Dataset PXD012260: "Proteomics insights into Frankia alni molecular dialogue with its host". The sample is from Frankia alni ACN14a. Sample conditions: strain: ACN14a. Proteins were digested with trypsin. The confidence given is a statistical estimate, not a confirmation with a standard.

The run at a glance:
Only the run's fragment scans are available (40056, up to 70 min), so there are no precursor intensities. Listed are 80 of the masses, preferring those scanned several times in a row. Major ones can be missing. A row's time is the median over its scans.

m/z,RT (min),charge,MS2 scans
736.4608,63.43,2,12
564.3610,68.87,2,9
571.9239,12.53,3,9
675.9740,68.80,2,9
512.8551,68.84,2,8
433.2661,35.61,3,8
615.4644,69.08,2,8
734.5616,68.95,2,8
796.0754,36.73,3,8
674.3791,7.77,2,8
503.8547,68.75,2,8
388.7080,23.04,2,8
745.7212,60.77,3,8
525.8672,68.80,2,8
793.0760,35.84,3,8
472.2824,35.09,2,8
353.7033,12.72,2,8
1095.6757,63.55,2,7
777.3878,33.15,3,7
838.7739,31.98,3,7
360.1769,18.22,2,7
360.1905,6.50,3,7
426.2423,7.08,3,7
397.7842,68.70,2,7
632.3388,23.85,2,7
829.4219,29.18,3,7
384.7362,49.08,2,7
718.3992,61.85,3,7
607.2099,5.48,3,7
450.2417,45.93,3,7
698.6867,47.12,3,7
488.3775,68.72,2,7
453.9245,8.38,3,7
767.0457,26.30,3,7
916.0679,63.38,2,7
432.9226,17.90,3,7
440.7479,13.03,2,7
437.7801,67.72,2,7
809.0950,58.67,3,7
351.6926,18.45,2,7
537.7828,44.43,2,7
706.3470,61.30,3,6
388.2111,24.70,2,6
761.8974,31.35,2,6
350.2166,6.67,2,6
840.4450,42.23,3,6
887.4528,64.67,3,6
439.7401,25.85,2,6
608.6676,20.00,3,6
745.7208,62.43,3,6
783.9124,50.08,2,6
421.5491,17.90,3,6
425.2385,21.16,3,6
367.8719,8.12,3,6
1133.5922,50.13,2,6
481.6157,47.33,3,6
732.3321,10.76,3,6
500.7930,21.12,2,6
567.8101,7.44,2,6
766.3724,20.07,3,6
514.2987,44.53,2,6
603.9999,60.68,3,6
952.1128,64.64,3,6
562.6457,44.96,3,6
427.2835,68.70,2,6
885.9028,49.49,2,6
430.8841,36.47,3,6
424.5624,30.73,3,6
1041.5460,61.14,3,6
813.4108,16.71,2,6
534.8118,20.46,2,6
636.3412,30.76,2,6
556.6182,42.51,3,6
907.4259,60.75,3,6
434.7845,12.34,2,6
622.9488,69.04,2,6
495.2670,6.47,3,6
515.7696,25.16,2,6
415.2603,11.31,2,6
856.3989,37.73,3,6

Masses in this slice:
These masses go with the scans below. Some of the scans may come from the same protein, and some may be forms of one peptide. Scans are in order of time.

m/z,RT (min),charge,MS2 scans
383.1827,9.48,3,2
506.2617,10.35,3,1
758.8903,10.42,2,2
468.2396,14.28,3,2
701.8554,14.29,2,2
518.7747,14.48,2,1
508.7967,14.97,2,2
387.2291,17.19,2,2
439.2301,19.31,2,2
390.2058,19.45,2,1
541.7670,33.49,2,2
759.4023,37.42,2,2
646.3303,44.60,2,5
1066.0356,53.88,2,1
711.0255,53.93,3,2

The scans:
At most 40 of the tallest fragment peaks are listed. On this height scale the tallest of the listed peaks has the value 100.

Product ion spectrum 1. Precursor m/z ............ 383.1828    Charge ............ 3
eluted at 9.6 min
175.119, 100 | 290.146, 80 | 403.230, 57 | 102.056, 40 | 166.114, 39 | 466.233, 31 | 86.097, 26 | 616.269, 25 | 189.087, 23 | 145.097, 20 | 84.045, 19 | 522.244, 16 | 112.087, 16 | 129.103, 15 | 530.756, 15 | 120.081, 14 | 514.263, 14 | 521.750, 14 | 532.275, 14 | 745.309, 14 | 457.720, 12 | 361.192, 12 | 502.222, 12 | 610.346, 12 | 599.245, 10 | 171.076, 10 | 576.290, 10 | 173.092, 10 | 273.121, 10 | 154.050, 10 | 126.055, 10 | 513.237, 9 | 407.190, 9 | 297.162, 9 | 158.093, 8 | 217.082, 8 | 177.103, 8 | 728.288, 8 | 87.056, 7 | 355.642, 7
Top candidate: SERENELDR, 99%
From: Polyribonucleotide nucleotidyltransferase (pnp, Q0RDT1)
Peak annotations:
84.05  immonium E-H2O
86.10  immonium L/I
87.06  immonium N
102.06  immonium E
112.09  immonium R-NH3
158.09  y1-NH3+
175.12  y1+
189.09  a2+
217.08  b2+
273.12  y2-NH3+
290.15  y2+
403.23  y3+
457.72  y7-NH3++
466.23  y7++
502.22  b4+
514.26  y4-H2O+
521.75  y8-H2O++
522.24  y8-NH3++
530.76  y8++
532.28  y4+
599.25  b5-NH3+
616.27  b5+
728.29  b6-NH3+
745.31  b6+

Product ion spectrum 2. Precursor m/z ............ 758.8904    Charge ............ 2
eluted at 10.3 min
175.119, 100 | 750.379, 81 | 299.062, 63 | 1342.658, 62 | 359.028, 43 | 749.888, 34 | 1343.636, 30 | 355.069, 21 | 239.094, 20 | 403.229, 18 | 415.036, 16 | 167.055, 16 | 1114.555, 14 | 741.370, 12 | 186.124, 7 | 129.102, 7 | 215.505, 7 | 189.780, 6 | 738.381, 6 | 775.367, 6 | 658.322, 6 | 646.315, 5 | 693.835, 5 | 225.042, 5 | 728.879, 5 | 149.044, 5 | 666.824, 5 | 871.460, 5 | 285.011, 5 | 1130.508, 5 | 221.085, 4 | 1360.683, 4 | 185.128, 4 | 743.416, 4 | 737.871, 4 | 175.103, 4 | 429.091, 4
Compared with scan 1, this peptide measures about 369.24 Da heavier. The peaks in common include scan 1's y1+ and y3+. Moved by the same mass: scan 1's b4+ to 871.46 (b8+ here), b6+ to 1114.56 (b10+ here).
Top candidate: IAGKSERENELDR, 90%
From: Polyribonucleotide nucleotidyltransferase (pnp, Q0RDT1)
Peak annotations:
175.12  y1+
185.13  b2+
186.12  internal GK
403.23  y3+
646.32  y5+
658.32  y11-NH3++
666.82  y11++
693.84  y12-NH3++
749.89  precursor-H2O++
750.38  precursor-NH3++
775.37  y6+
871.46  b8+
1114.56  b10+
1130.51  y9-NH3+
1342.66  b12+

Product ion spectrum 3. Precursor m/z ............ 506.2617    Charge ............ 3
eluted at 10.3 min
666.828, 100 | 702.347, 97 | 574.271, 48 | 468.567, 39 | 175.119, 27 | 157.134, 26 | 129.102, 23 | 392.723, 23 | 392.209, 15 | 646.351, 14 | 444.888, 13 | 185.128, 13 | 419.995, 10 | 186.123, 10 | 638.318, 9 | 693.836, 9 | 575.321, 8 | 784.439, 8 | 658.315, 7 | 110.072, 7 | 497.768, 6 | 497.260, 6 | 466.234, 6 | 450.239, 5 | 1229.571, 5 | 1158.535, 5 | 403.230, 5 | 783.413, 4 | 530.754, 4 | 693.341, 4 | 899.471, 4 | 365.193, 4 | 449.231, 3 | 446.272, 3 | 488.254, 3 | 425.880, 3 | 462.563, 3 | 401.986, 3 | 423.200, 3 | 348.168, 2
Same neutral mass as scan 2, at another charge and at about the same time. Shared peaks include scan 2's b2+, y1+, y3+ and y11++.
Top candidate: IAGKSERENELDR, 99%
From: Polyribonucleotide nucleotidyltransferase (pnp, Q0RDT1)
Peak annotations:
157.13  a2+
175.12  y1+
185.13  b2+
186.12  internal GK
403.23  y3+
425.88  y10+++
444.89  y11+++
466.23  y7++
468.57  y12+++
530.75  y8++
574.27  y9++
638.32  y10++
658.32  y11-NH3++
666.83  y11++
693.34  y12-H2O++
693.84  y12-NH3++
702.35  y12++

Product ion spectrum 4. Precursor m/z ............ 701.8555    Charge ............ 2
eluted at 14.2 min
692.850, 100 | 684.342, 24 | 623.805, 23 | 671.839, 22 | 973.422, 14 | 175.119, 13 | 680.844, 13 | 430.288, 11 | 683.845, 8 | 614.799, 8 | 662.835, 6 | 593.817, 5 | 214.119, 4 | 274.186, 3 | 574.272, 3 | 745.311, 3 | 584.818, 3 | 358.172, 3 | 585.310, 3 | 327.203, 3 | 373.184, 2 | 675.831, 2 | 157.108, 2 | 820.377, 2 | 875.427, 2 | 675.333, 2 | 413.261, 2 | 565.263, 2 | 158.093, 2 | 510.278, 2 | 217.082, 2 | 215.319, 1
Against scan 1, this peptide measures about 255.17 Da heavier. Shared peaks include scan 1's b2+, b6+ and y1+. Moved by the same mass, divided by the ion's charge: that scan's y7++ to 593.82 (y9++ here).
Top candidate: SERENELDRVR, 99%
From: Polyribonucleotide nucleotidyltransferase (pnp, Q0RDT1)
Peak annotations:
157.11  y1-H2O+
158.09  y1-NH3+
175.12  y1+
217.08  b2+
274.19  y2+
373.18  b3+
413.26  y3-NH3+
430.29  y3+
565.26  b9++
584.82  y9-H2O++
585.31  y9-NH3++
593.82  y9++
614.80  b10++
692.85  precursor-H2O++
745.31  b6+
973.42  b8+

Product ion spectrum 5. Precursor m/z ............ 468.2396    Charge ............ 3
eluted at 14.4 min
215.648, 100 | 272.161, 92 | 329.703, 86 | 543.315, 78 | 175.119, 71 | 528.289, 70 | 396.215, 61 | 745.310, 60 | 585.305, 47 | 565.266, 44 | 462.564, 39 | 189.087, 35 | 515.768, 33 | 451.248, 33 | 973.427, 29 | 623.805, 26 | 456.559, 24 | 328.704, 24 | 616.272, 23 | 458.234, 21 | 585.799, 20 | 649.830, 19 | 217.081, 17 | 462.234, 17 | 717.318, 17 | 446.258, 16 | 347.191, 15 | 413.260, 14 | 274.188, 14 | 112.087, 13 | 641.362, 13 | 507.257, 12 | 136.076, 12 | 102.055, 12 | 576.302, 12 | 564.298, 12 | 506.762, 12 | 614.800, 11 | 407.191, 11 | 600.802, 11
Same neutral mass as scan 4, at another charge and at about the same time. Shared peaks include that scan's b2+, b6+, b8+, b9++, b10++, y1+ and y2+.
Top candidate: SERENELDRVR, 99%
From: Polyribonucleotide nucleotidyltransferase (pnp, Q0RDT1)
Peak annotations:
102.06  immonium E
112.09  immonium R-NH3
175.12  y1+
189.09  a2+
215.65  y3++
217.08  b2+
274.19  y2+
329.70  y5++
396.22  y9+++
413.26  y3-NH3+
451.25  y7++
462.23  precursor-H2O+++
462.56  precursor-NH3+++
506.76  y8-H2O++
507.26  y8-NH3++
515.77  y8++
528.29  y4-NH3+
565.27  b9++
585.31  y9-NH3++
614.80  b10++
616.27  b5+
649.83  y10-NH3++
717.32  a6+
745.31  b6+
973.43  b8+

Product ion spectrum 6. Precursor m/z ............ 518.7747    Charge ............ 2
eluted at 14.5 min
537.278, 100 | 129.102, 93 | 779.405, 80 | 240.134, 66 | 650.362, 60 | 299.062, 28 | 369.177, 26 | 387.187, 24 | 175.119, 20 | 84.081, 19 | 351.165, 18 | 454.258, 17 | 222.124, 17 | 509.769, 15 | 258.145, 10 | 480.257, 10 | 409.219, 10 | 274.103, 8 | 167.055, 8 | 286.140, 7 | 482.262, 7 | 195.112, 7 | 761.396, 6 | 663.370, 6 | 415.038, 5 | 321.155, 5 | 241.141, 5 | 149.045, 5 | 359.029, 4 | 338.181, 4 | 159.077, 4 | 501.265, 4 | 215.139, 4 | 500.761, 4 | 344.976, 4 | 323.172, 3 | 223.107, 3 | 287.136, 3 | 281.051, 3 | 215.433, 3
Top candidate: EKEIGAAYR, 99%
From: Polyribonucleotide nucleotidyltransferase (pnp, Q0RDT1)
Peak annotations:
84.08  immonium K-NH3
175.12  y1+
240.13  b2-H2O+
258.15  b2+
321.16  y2-NH3+
338.18  y2+
369.18  b3-H2O+
387.19  b3+
409.22  y3+
454.26  y8++
480.26  y4+
482.26  b4-H2O+
509.77  precursor-H2O++
537.28  y5+
650.36  y6+
761.40  y7-H2O+
779.41  y7+

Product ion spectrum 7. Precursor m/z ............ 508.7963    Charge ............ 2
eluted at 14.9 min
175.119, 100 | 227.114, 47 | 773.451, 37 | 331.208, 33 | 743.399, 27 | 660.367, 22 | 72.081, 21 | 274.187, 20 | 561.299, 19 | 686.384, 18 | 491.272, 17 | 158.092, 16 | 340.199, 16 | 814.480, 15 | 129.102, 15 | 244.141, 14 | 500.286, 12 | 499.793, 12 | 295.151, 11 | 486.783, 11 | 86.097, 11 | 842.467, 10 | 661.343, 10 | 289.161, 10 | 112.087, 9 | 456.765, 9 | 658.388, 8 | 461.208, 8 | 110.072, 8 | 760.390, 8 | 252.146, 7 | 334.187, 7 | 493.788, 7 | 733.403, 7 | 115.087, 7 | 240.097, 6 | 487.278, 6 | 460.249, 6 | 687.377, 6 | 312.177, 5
Top candidate: SRIVTEGVR, 99%
From: Polyribonucleotide nucleotidyltransferase (pnp, Q0RDT1)
Peak annotations:
72.08  immonium V
86.10  immonium L/I
112.09  immonium R-NH3
158.09  y1-NH3+
175.12  y1+
227.11  b2-NH3+
244.14  b2+
274.19  y2+
331.21  y3+
340.20  b3-NH3+
456.77  y8-NH3++
460.25  y4+
499.79  precursor-H2O++
500.29  precursor-NH3++
561.30  y5+
658.39  a6+
660.37  y6+
686.38  b6+
743.40  b7+
773.45  y7+
814.48  a8+
842.47  b8+

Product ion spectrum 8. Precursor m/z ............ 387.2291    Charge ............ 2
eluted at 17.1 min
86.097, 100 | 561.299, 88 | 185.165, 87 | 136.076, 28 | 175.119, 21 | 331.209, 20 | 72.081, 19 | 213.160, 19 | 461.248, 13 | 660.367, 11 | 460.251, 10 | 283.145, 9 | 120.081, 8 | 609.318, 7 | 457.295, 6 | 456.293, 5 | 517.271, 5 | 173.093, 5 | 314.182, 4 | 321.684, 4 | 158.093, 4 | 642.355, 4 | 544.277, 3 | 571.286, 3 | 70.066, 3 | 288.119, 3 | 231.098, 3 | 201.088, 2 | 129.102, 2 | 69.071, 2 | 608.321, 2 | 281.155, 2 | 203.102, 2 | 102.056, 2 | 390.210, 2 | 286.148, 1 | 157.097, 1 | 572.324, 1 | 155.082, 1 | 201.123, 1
Against scan 7, this peptide measures about 243.13 Da lighter. The peaks in common include that scan's y1+, y3+, y4+, y5+ and y6+.
Top candidate: IVTEGVR, 99%
From: Polyribonucleotide nucleotidyltransferase (pnp, Q0RDT1)
Peak annotations:
72.08  immonium V
86.10  immonium L/I
102.06  immonium E
129.10  internal GV-CO
157.10  internal GV
158.09  y1-NH3+
175.12  y1+
185.17  a2+
201.12  internal VT
203.10  internal TE-CO
213.16  b2+
231.10  internal TE
281.16  y5++
288.12  internal TEG
314.18  y3-NH3+
321.68  y6-H2O++
331.21  y3+
460.25  y4+
544.28  y5-NH3+
561.30  y5+
642.36  y6-H2O+
660.37  y6+

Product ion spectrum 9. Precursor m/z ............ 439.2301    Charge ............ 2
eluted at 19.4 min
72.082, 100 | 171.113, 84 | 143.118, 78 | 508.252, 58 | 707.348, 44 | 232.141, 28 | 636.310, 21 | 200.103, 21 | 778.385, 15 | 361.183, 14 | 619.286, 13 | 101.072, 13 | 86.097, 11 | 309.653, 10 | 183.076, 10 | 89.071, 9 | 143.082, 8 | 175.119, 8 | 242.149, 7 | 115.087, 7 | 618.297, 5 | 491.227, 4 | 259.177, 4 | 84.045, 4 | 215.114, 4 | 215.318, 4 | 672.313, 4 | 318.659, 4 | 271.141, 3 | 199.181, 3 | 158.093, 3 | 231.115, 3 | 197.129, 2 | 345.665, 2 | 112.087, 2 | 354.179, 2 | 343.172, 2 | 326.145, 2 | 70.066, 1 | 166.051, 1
Top candidate: VAAQFEGR, 99%
From: Polyribonucleotide nucleotidyltransferase (pnp, Q0RDT1)
Peak annotations:
72.08  immonium V
84.05  immonium E-H2O
101.07  immonium Q
112.09  immonium R-NH3
115.09  internal AA-CO
143.08  internal AA
143.12  a2+
158.09  y1-NH3+
171.11  b2+
175.12  y1+
200.10  internal AQ
215.11  y2-NH3+
232.14  y2+
242.15  b3+
271.14  internal AAQ
309.65  y5-H2O++
318.66  y5++
343.17  y3-H2O+
345.67  y6-NH3++
354.18  y6++
361.18  y3+
491.23  y4-NH3+
508.25  y4+
618.30  y5-H2O+
619.29  y5-NH3+
636.31  y5+
707.35  y6+
778.39  y7+

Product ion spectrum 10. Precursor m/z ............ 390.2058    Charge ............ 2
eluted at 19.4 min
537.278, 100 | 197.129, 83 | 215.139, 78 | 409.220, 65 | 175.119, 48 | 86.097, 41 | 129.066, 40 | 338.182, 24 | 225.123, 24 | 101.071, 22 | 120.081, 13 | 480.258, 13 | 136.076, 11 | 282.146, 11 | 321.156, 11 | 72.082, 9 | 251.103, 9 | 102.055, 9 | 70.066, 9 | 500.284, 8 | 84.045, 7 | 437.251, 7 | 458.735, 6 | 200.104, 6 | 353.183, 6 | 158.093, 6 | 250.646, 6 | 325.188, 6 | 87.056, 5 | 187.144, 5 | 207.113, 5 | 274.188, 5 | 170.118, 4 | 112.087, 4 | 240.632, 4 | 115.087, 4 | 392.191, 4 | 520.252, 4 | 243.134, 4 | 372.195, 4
Against scan 6, the neutral mass is about 257.14 Da lighter. Shared peaks include scan 6's y1+, y2+, y3+, y4+ and y5+.
Top candidate: EIGAAYR, 99%
From: Polyribonucleotide nucleotidyltransferase (pnp, Q0RDT1)
Peak annotations:
84.05  immonium E-H2O
86.10  immonium L/I
101.07  internal GA-CO
102.06  a1+
112.09  immonium R-NH3
129.07  internal GA
136.08  immonium Y
158.09  y1-NH3+
175.12  y1+
200.10  internal GAA
215.14  a2+
225.12  b2-H2O+
240.63  y4++
243.13  b2+
282.15  b3-H2O+
321.16  y2-NH3+
338.18  y2+
353.18  b4-H2O+
392.19  y3-NH3+
409.22  y3+
480.26  y4+
520.25  y5-NH3+
537.28  y5+

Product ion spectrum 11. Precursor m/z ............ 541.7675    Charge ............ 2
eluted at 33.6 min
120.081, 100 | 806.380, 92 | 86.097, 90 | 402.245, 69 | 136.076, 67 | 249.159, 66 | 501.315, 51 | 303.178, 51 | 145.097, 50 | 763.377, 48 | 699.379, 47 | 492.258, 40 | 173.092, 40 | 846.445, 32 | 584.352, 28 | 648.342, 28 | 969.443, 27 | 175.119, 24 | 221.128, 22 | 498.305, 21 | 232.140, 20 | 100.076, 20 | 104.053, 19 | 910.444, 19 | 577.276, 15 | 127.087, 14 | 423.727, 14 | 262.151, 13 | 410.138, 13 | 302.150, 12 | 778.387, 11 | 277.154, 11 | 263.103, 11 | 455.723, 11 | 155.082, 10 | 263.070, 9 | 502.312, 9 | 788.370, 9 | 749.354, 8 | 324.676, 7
Top candidate: ATFDM(ox)VVAGR, 99%
From: Polyribonucleotide nucleotidyltransferase (pnp, Q0RDT1)
Peak annotations:
104.05  immonium M
120.08  immonium F
145.10  a2+
155.08  b2-H2O+
173.09  b2+
175.12  y1+
232.14  y2+
263.07  internal DM(ox)
263.10  internal FD
302.15  b3-H2O+
303.18  y3+
324.68  y6++
402.25  y4+
410.14  internal FDM(ox)
423.73  y8-CH4SO++
455.72  y8++
501.32  y5+
584.35  y6-CH4SO+
699.38  y7-CH4SO+
763.38  y7+
846.45  y8-CH4SO+
910.44  y8+
Probably mixed in: IYGTAWESR [z=2] - y2+ 262.15, b2+ 277.15, y4+ 577.28, y6+ 749.35, y7+ 806.38, y8+ 969.44

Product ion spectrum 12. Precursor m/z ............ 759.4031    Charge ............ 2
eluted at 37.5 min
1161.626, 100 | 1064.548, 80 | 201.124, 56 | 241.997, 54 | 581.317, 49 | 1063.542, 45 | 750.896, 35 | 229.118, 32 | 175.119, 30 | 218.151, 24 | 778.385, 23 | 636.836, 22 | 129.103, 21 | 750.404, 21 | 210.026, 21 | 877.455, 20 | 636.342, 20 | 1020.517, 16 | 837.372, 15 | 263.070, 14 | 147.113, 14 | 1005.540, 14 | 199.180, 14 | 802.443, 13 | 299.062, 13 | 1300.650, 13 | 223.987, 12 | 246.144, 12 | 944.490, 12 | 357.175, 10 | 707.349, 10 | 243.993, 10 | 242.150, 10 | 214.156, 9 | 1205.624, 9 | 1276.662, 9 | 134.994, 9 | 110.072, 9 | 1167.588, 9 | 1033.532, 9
Against scan 9, the neutral mass is about 640.35 Da heavier. Recurring here: scan 9's y1+, y6+ and y7+. Moved by the same mass: scan 9's y5+ to 1276.66 (y12+ here).
Top candidate: QLAAEKVAAQFEGR, 90%
From: Polyribonucleotide nucleotidyltransferase (pnp, Q0RDT1)
Peak annotations:
175.12  y1+
214.16  a2+
242.15  b2+
707.35  y6+
750.40  precursor-H2O++
750.90  precursor-NH3++
778.39  y7+
877.46  y8+
1005.54  y9+
1205.62  y11+
1276.66  y12+
Probably mixed in: DLQPYVGRELEAK [z=2] - y1+ 147.11, y2+ 218.15, b2+ 229.12, b3+ 357.18, y7+ 802.44, y10+ 1161.63, b11+ 1300.65

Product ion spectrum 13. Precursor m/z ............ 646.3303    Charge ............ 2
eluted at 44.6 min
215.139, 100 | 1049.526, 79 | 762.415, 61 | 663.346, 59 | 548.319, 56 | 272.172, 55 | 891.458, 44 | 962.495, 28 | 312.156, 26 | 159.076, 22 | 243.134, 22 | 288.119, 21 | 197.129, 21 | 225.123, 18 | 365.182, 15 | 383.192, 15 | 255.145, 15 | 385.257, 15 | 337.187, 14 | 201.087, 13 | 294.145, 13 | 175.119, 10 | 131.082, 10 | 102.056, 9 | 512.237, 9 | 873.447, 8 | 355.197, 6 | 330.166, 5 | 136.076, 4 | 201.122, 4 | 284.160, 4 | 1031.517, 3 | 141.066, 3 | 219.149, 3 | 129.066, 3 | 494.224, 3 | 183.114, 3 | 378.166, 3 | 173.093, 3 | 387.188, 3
Top candidate: ELSAEVDYIPR, 99%
From: Polyribonucleotide nucleotidyltransferase (pnp, Q0RDT1)
Peak annotations:
102.06  a1+
131.08  internal SA-CO
136.08  immonium Y
141.07  internal SA-H2O
159.08  internal SA
173.09  internal AE-CO
175.12  y1+
183.11  internal LS-H2O
201.09  internal AE
201.12  internal LS
215.14  a2+
225.12  b2-H2O+
243.13  b2+
255.15  y2-NH3+
272.17  y2+
288.12  internal SAE
312.16  b3-H2O+
330.17  b3+
378.17  internal VDY
383.19  b4-H2O+
385.26  y3+
387.19  internal SAEV
512.24  b5-H2O+
548.32  y4+
663.35  y5+
762.42  y6+
873.45  y7-H2O+
891.46  y7+
962.50  y8+
1031.52  y9-H2O+
1049.53  y9+

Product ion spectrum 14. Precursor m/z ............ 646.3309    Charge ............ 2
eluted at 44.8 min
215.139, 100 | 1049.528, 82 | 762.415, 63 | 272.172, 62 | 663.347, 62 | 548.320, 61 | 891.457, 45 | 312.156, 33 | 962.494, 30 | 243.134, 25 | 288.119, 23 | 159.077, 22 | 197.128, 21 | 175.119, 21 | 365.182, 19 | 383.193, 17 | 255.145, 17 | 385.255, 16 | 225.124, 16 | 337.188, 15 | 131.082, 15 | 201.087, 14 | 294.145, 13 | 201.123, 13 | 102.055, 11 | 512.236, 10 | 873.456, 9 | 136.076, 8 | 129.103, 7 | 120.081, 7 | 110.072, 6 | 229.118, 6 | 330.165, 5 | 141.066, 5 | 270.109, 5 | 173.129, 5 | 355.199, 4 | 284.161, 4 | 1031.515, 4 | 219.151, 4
Same precursor as scan 13 and at about the same time. Shared peaks include scan 13's y2+, y3+, y4+, y5+, y6+, y7+, y8+ and y9+.
Top candidate: ELSAEVDYIPR, 99%
From: Polyribonucleotide nucleotidyltransferase (pnp, Q0RDT1)
Peak annotations:
102.06  a1+
131.08  internal SA-CO
136.08  immonium Y
141.07  internal SA-H2O
159.08  internal SA
173.13  internal LS-CO
175.12  y1+
201.09  internal AE
201.12  internal LS
215.14  a2+
225.12  b2-H2O+
229.12  internal EV
243.13  b2+
255.15  y2-NH3+
270.11  internal SAE-H2O
272.17  y2+
288.12  internal SAE
312.16  b3-H2O+
330.17  b3+
383.19  b4-H2O+
385.26  y3+
512.24  b5-H2O+
548.32  y4+
663.35  y5+
762.42  y6+
891.46  y7+
962.49  y8+
1031.52  y9-H2O+
1049.53  y9+

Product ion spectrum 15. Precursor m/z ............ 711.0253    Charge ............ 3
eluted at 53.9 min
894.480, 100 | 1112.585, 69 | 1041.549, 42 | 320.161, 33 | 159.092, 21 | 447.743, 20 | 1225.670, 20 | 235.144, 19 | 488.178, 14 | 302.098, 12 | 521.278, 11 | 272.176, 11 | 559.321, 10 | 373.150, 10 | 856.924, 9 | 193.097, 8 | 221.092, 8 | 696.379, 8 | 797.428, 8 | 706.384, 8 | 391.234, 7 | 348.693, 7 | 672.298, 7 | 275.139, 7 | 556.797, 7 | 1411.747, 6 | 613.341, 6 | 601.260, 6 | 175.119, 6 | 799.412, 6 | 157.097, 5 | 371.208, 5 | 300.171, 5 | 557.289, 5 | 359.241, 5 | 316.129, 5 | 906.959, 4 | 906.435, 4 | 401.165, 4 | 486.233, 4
Top candidate: VGYVDGEWIAFPTHAELAR, 99%
From: Polyribonucleotide nucleotidyltransferase (pnp, Q0RDT1)
Peak annotations:
157.10  b2+
159.09  immonium W
175.12  y1+
193.10  internal GY-CO
221.09  internal GY
272.18  internal WI-CO
300.17  internal WI
302.10  internal DGE
316.13  internal EW
320.16  b3+
348.69  y6++
359.24  y3+
371.21  internal WIA
373.15  internal GEW
401.17  internal VDGE
447.74  y8++
486.23  internal GEWI
488.18  internal DGEW
521.28  y9++
556.80  y10++
559.32  y5+
613.34  y11++
696.38  y6+
706.38  y12++
797.43  y7+
799.41  y14++
856.92  y15++
894.48  y8+
1041.55  y9+
1112.59  y10+
1225.67  y11+
1411.75  y12+

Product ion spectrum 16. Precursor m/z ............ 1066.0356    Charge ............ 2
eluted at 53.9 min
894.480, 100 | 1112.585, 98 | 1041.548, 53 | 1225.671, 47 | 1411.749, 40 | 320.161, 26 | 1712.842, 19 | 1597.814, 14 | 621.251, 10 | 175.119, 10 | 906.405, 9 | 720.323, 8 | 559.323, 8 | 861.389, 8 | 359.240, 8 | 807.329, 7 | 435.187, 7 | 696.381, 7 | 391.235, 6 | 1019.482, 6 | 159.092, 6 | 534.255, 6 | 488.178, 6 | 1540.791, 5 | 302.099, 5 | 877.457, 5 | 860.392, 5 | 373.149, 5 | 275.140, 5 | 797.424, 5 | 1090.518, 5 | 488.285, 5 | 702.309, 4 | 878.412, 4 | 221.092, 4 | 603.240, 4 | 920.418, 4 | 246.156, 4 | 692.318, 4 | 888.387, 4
Same neutral mass as scan 15, at another charge and at about the same time. Shared peaks include scan 15's y5+, y6+, y7+, y8+, y9+, y10+, y11+ and y12+.
Top candidate: VGYVDGEWIAFPTHAELAR, 99%
From: Polyribonucleotide nucleotidyltransferase (pnp, Q0RDT1)
Peak annotations:
159.09  immonium W
175.12  y1+
221.09  internal GY
246.16  y2+
302.10  internal DGE
320.16  b3+
359.24  y3+
373.15  internal GEW
435.19  internal GYVD
488.18  internal DGEW
488.29  y4+
534.26  b5+
559.32  y5+
696.38  y6+
702.31  b7-H2O+
720.32  b7+
797.42  y7+
877.46  y8-NH3+
888.39  b8-H2O+
894.48  y8+
906.41  b8+
1019.48  b9+
1041.55  y9+
1090.52  b10+
1112.59  y10+
1225.67  y11+
1411.75  y12+
1540.79  y13+
1597.81  y14+
1712.84  y15+

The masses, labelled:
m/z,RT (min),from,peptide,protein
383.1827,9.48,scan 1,SERENELDR,pnp
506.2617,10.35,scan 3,IAGKSERENELDR,pnp
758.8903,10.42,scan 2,IAGKSERENELDR,pnp
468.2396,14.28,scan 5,SERENELDRVR,pnp
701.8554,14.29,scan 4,SERENELDRVR,pnp
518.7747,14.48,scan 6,EKEIGAAYR,pnp
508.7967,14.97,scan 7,SRIVTEGVR,pnp
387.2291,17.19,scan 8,IVTEGVR,pnp
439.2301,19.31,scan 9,VAAQFEGR,pnp
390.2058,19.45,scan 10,EIGAAYR,pnp
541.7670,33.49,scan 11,ATFDM(ox)VVAGR,pnp
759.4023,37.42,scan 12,QLAAEKVAAQFEGR,pnp
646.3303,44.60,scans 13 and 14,ELSAEVDYIPR,pnp
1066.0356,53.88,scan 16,VGYVDGEWIAFPTHAELAR,pnp
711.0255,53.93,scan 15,VGYVDGEWIAFPTHAELAR,pnp

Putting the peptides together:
- Scans 1, 2, 3, 4, 5, 6, 7, 8, 9, 10, 11, 12, 13, 14, 15 and 16: 12 peptides of Polyribonucleotide nucleotidyltransferase (pnp, Q0RDT1). These scans cover residues 159-187, 285-322, 331-339 and 350-360 of its 729 residues.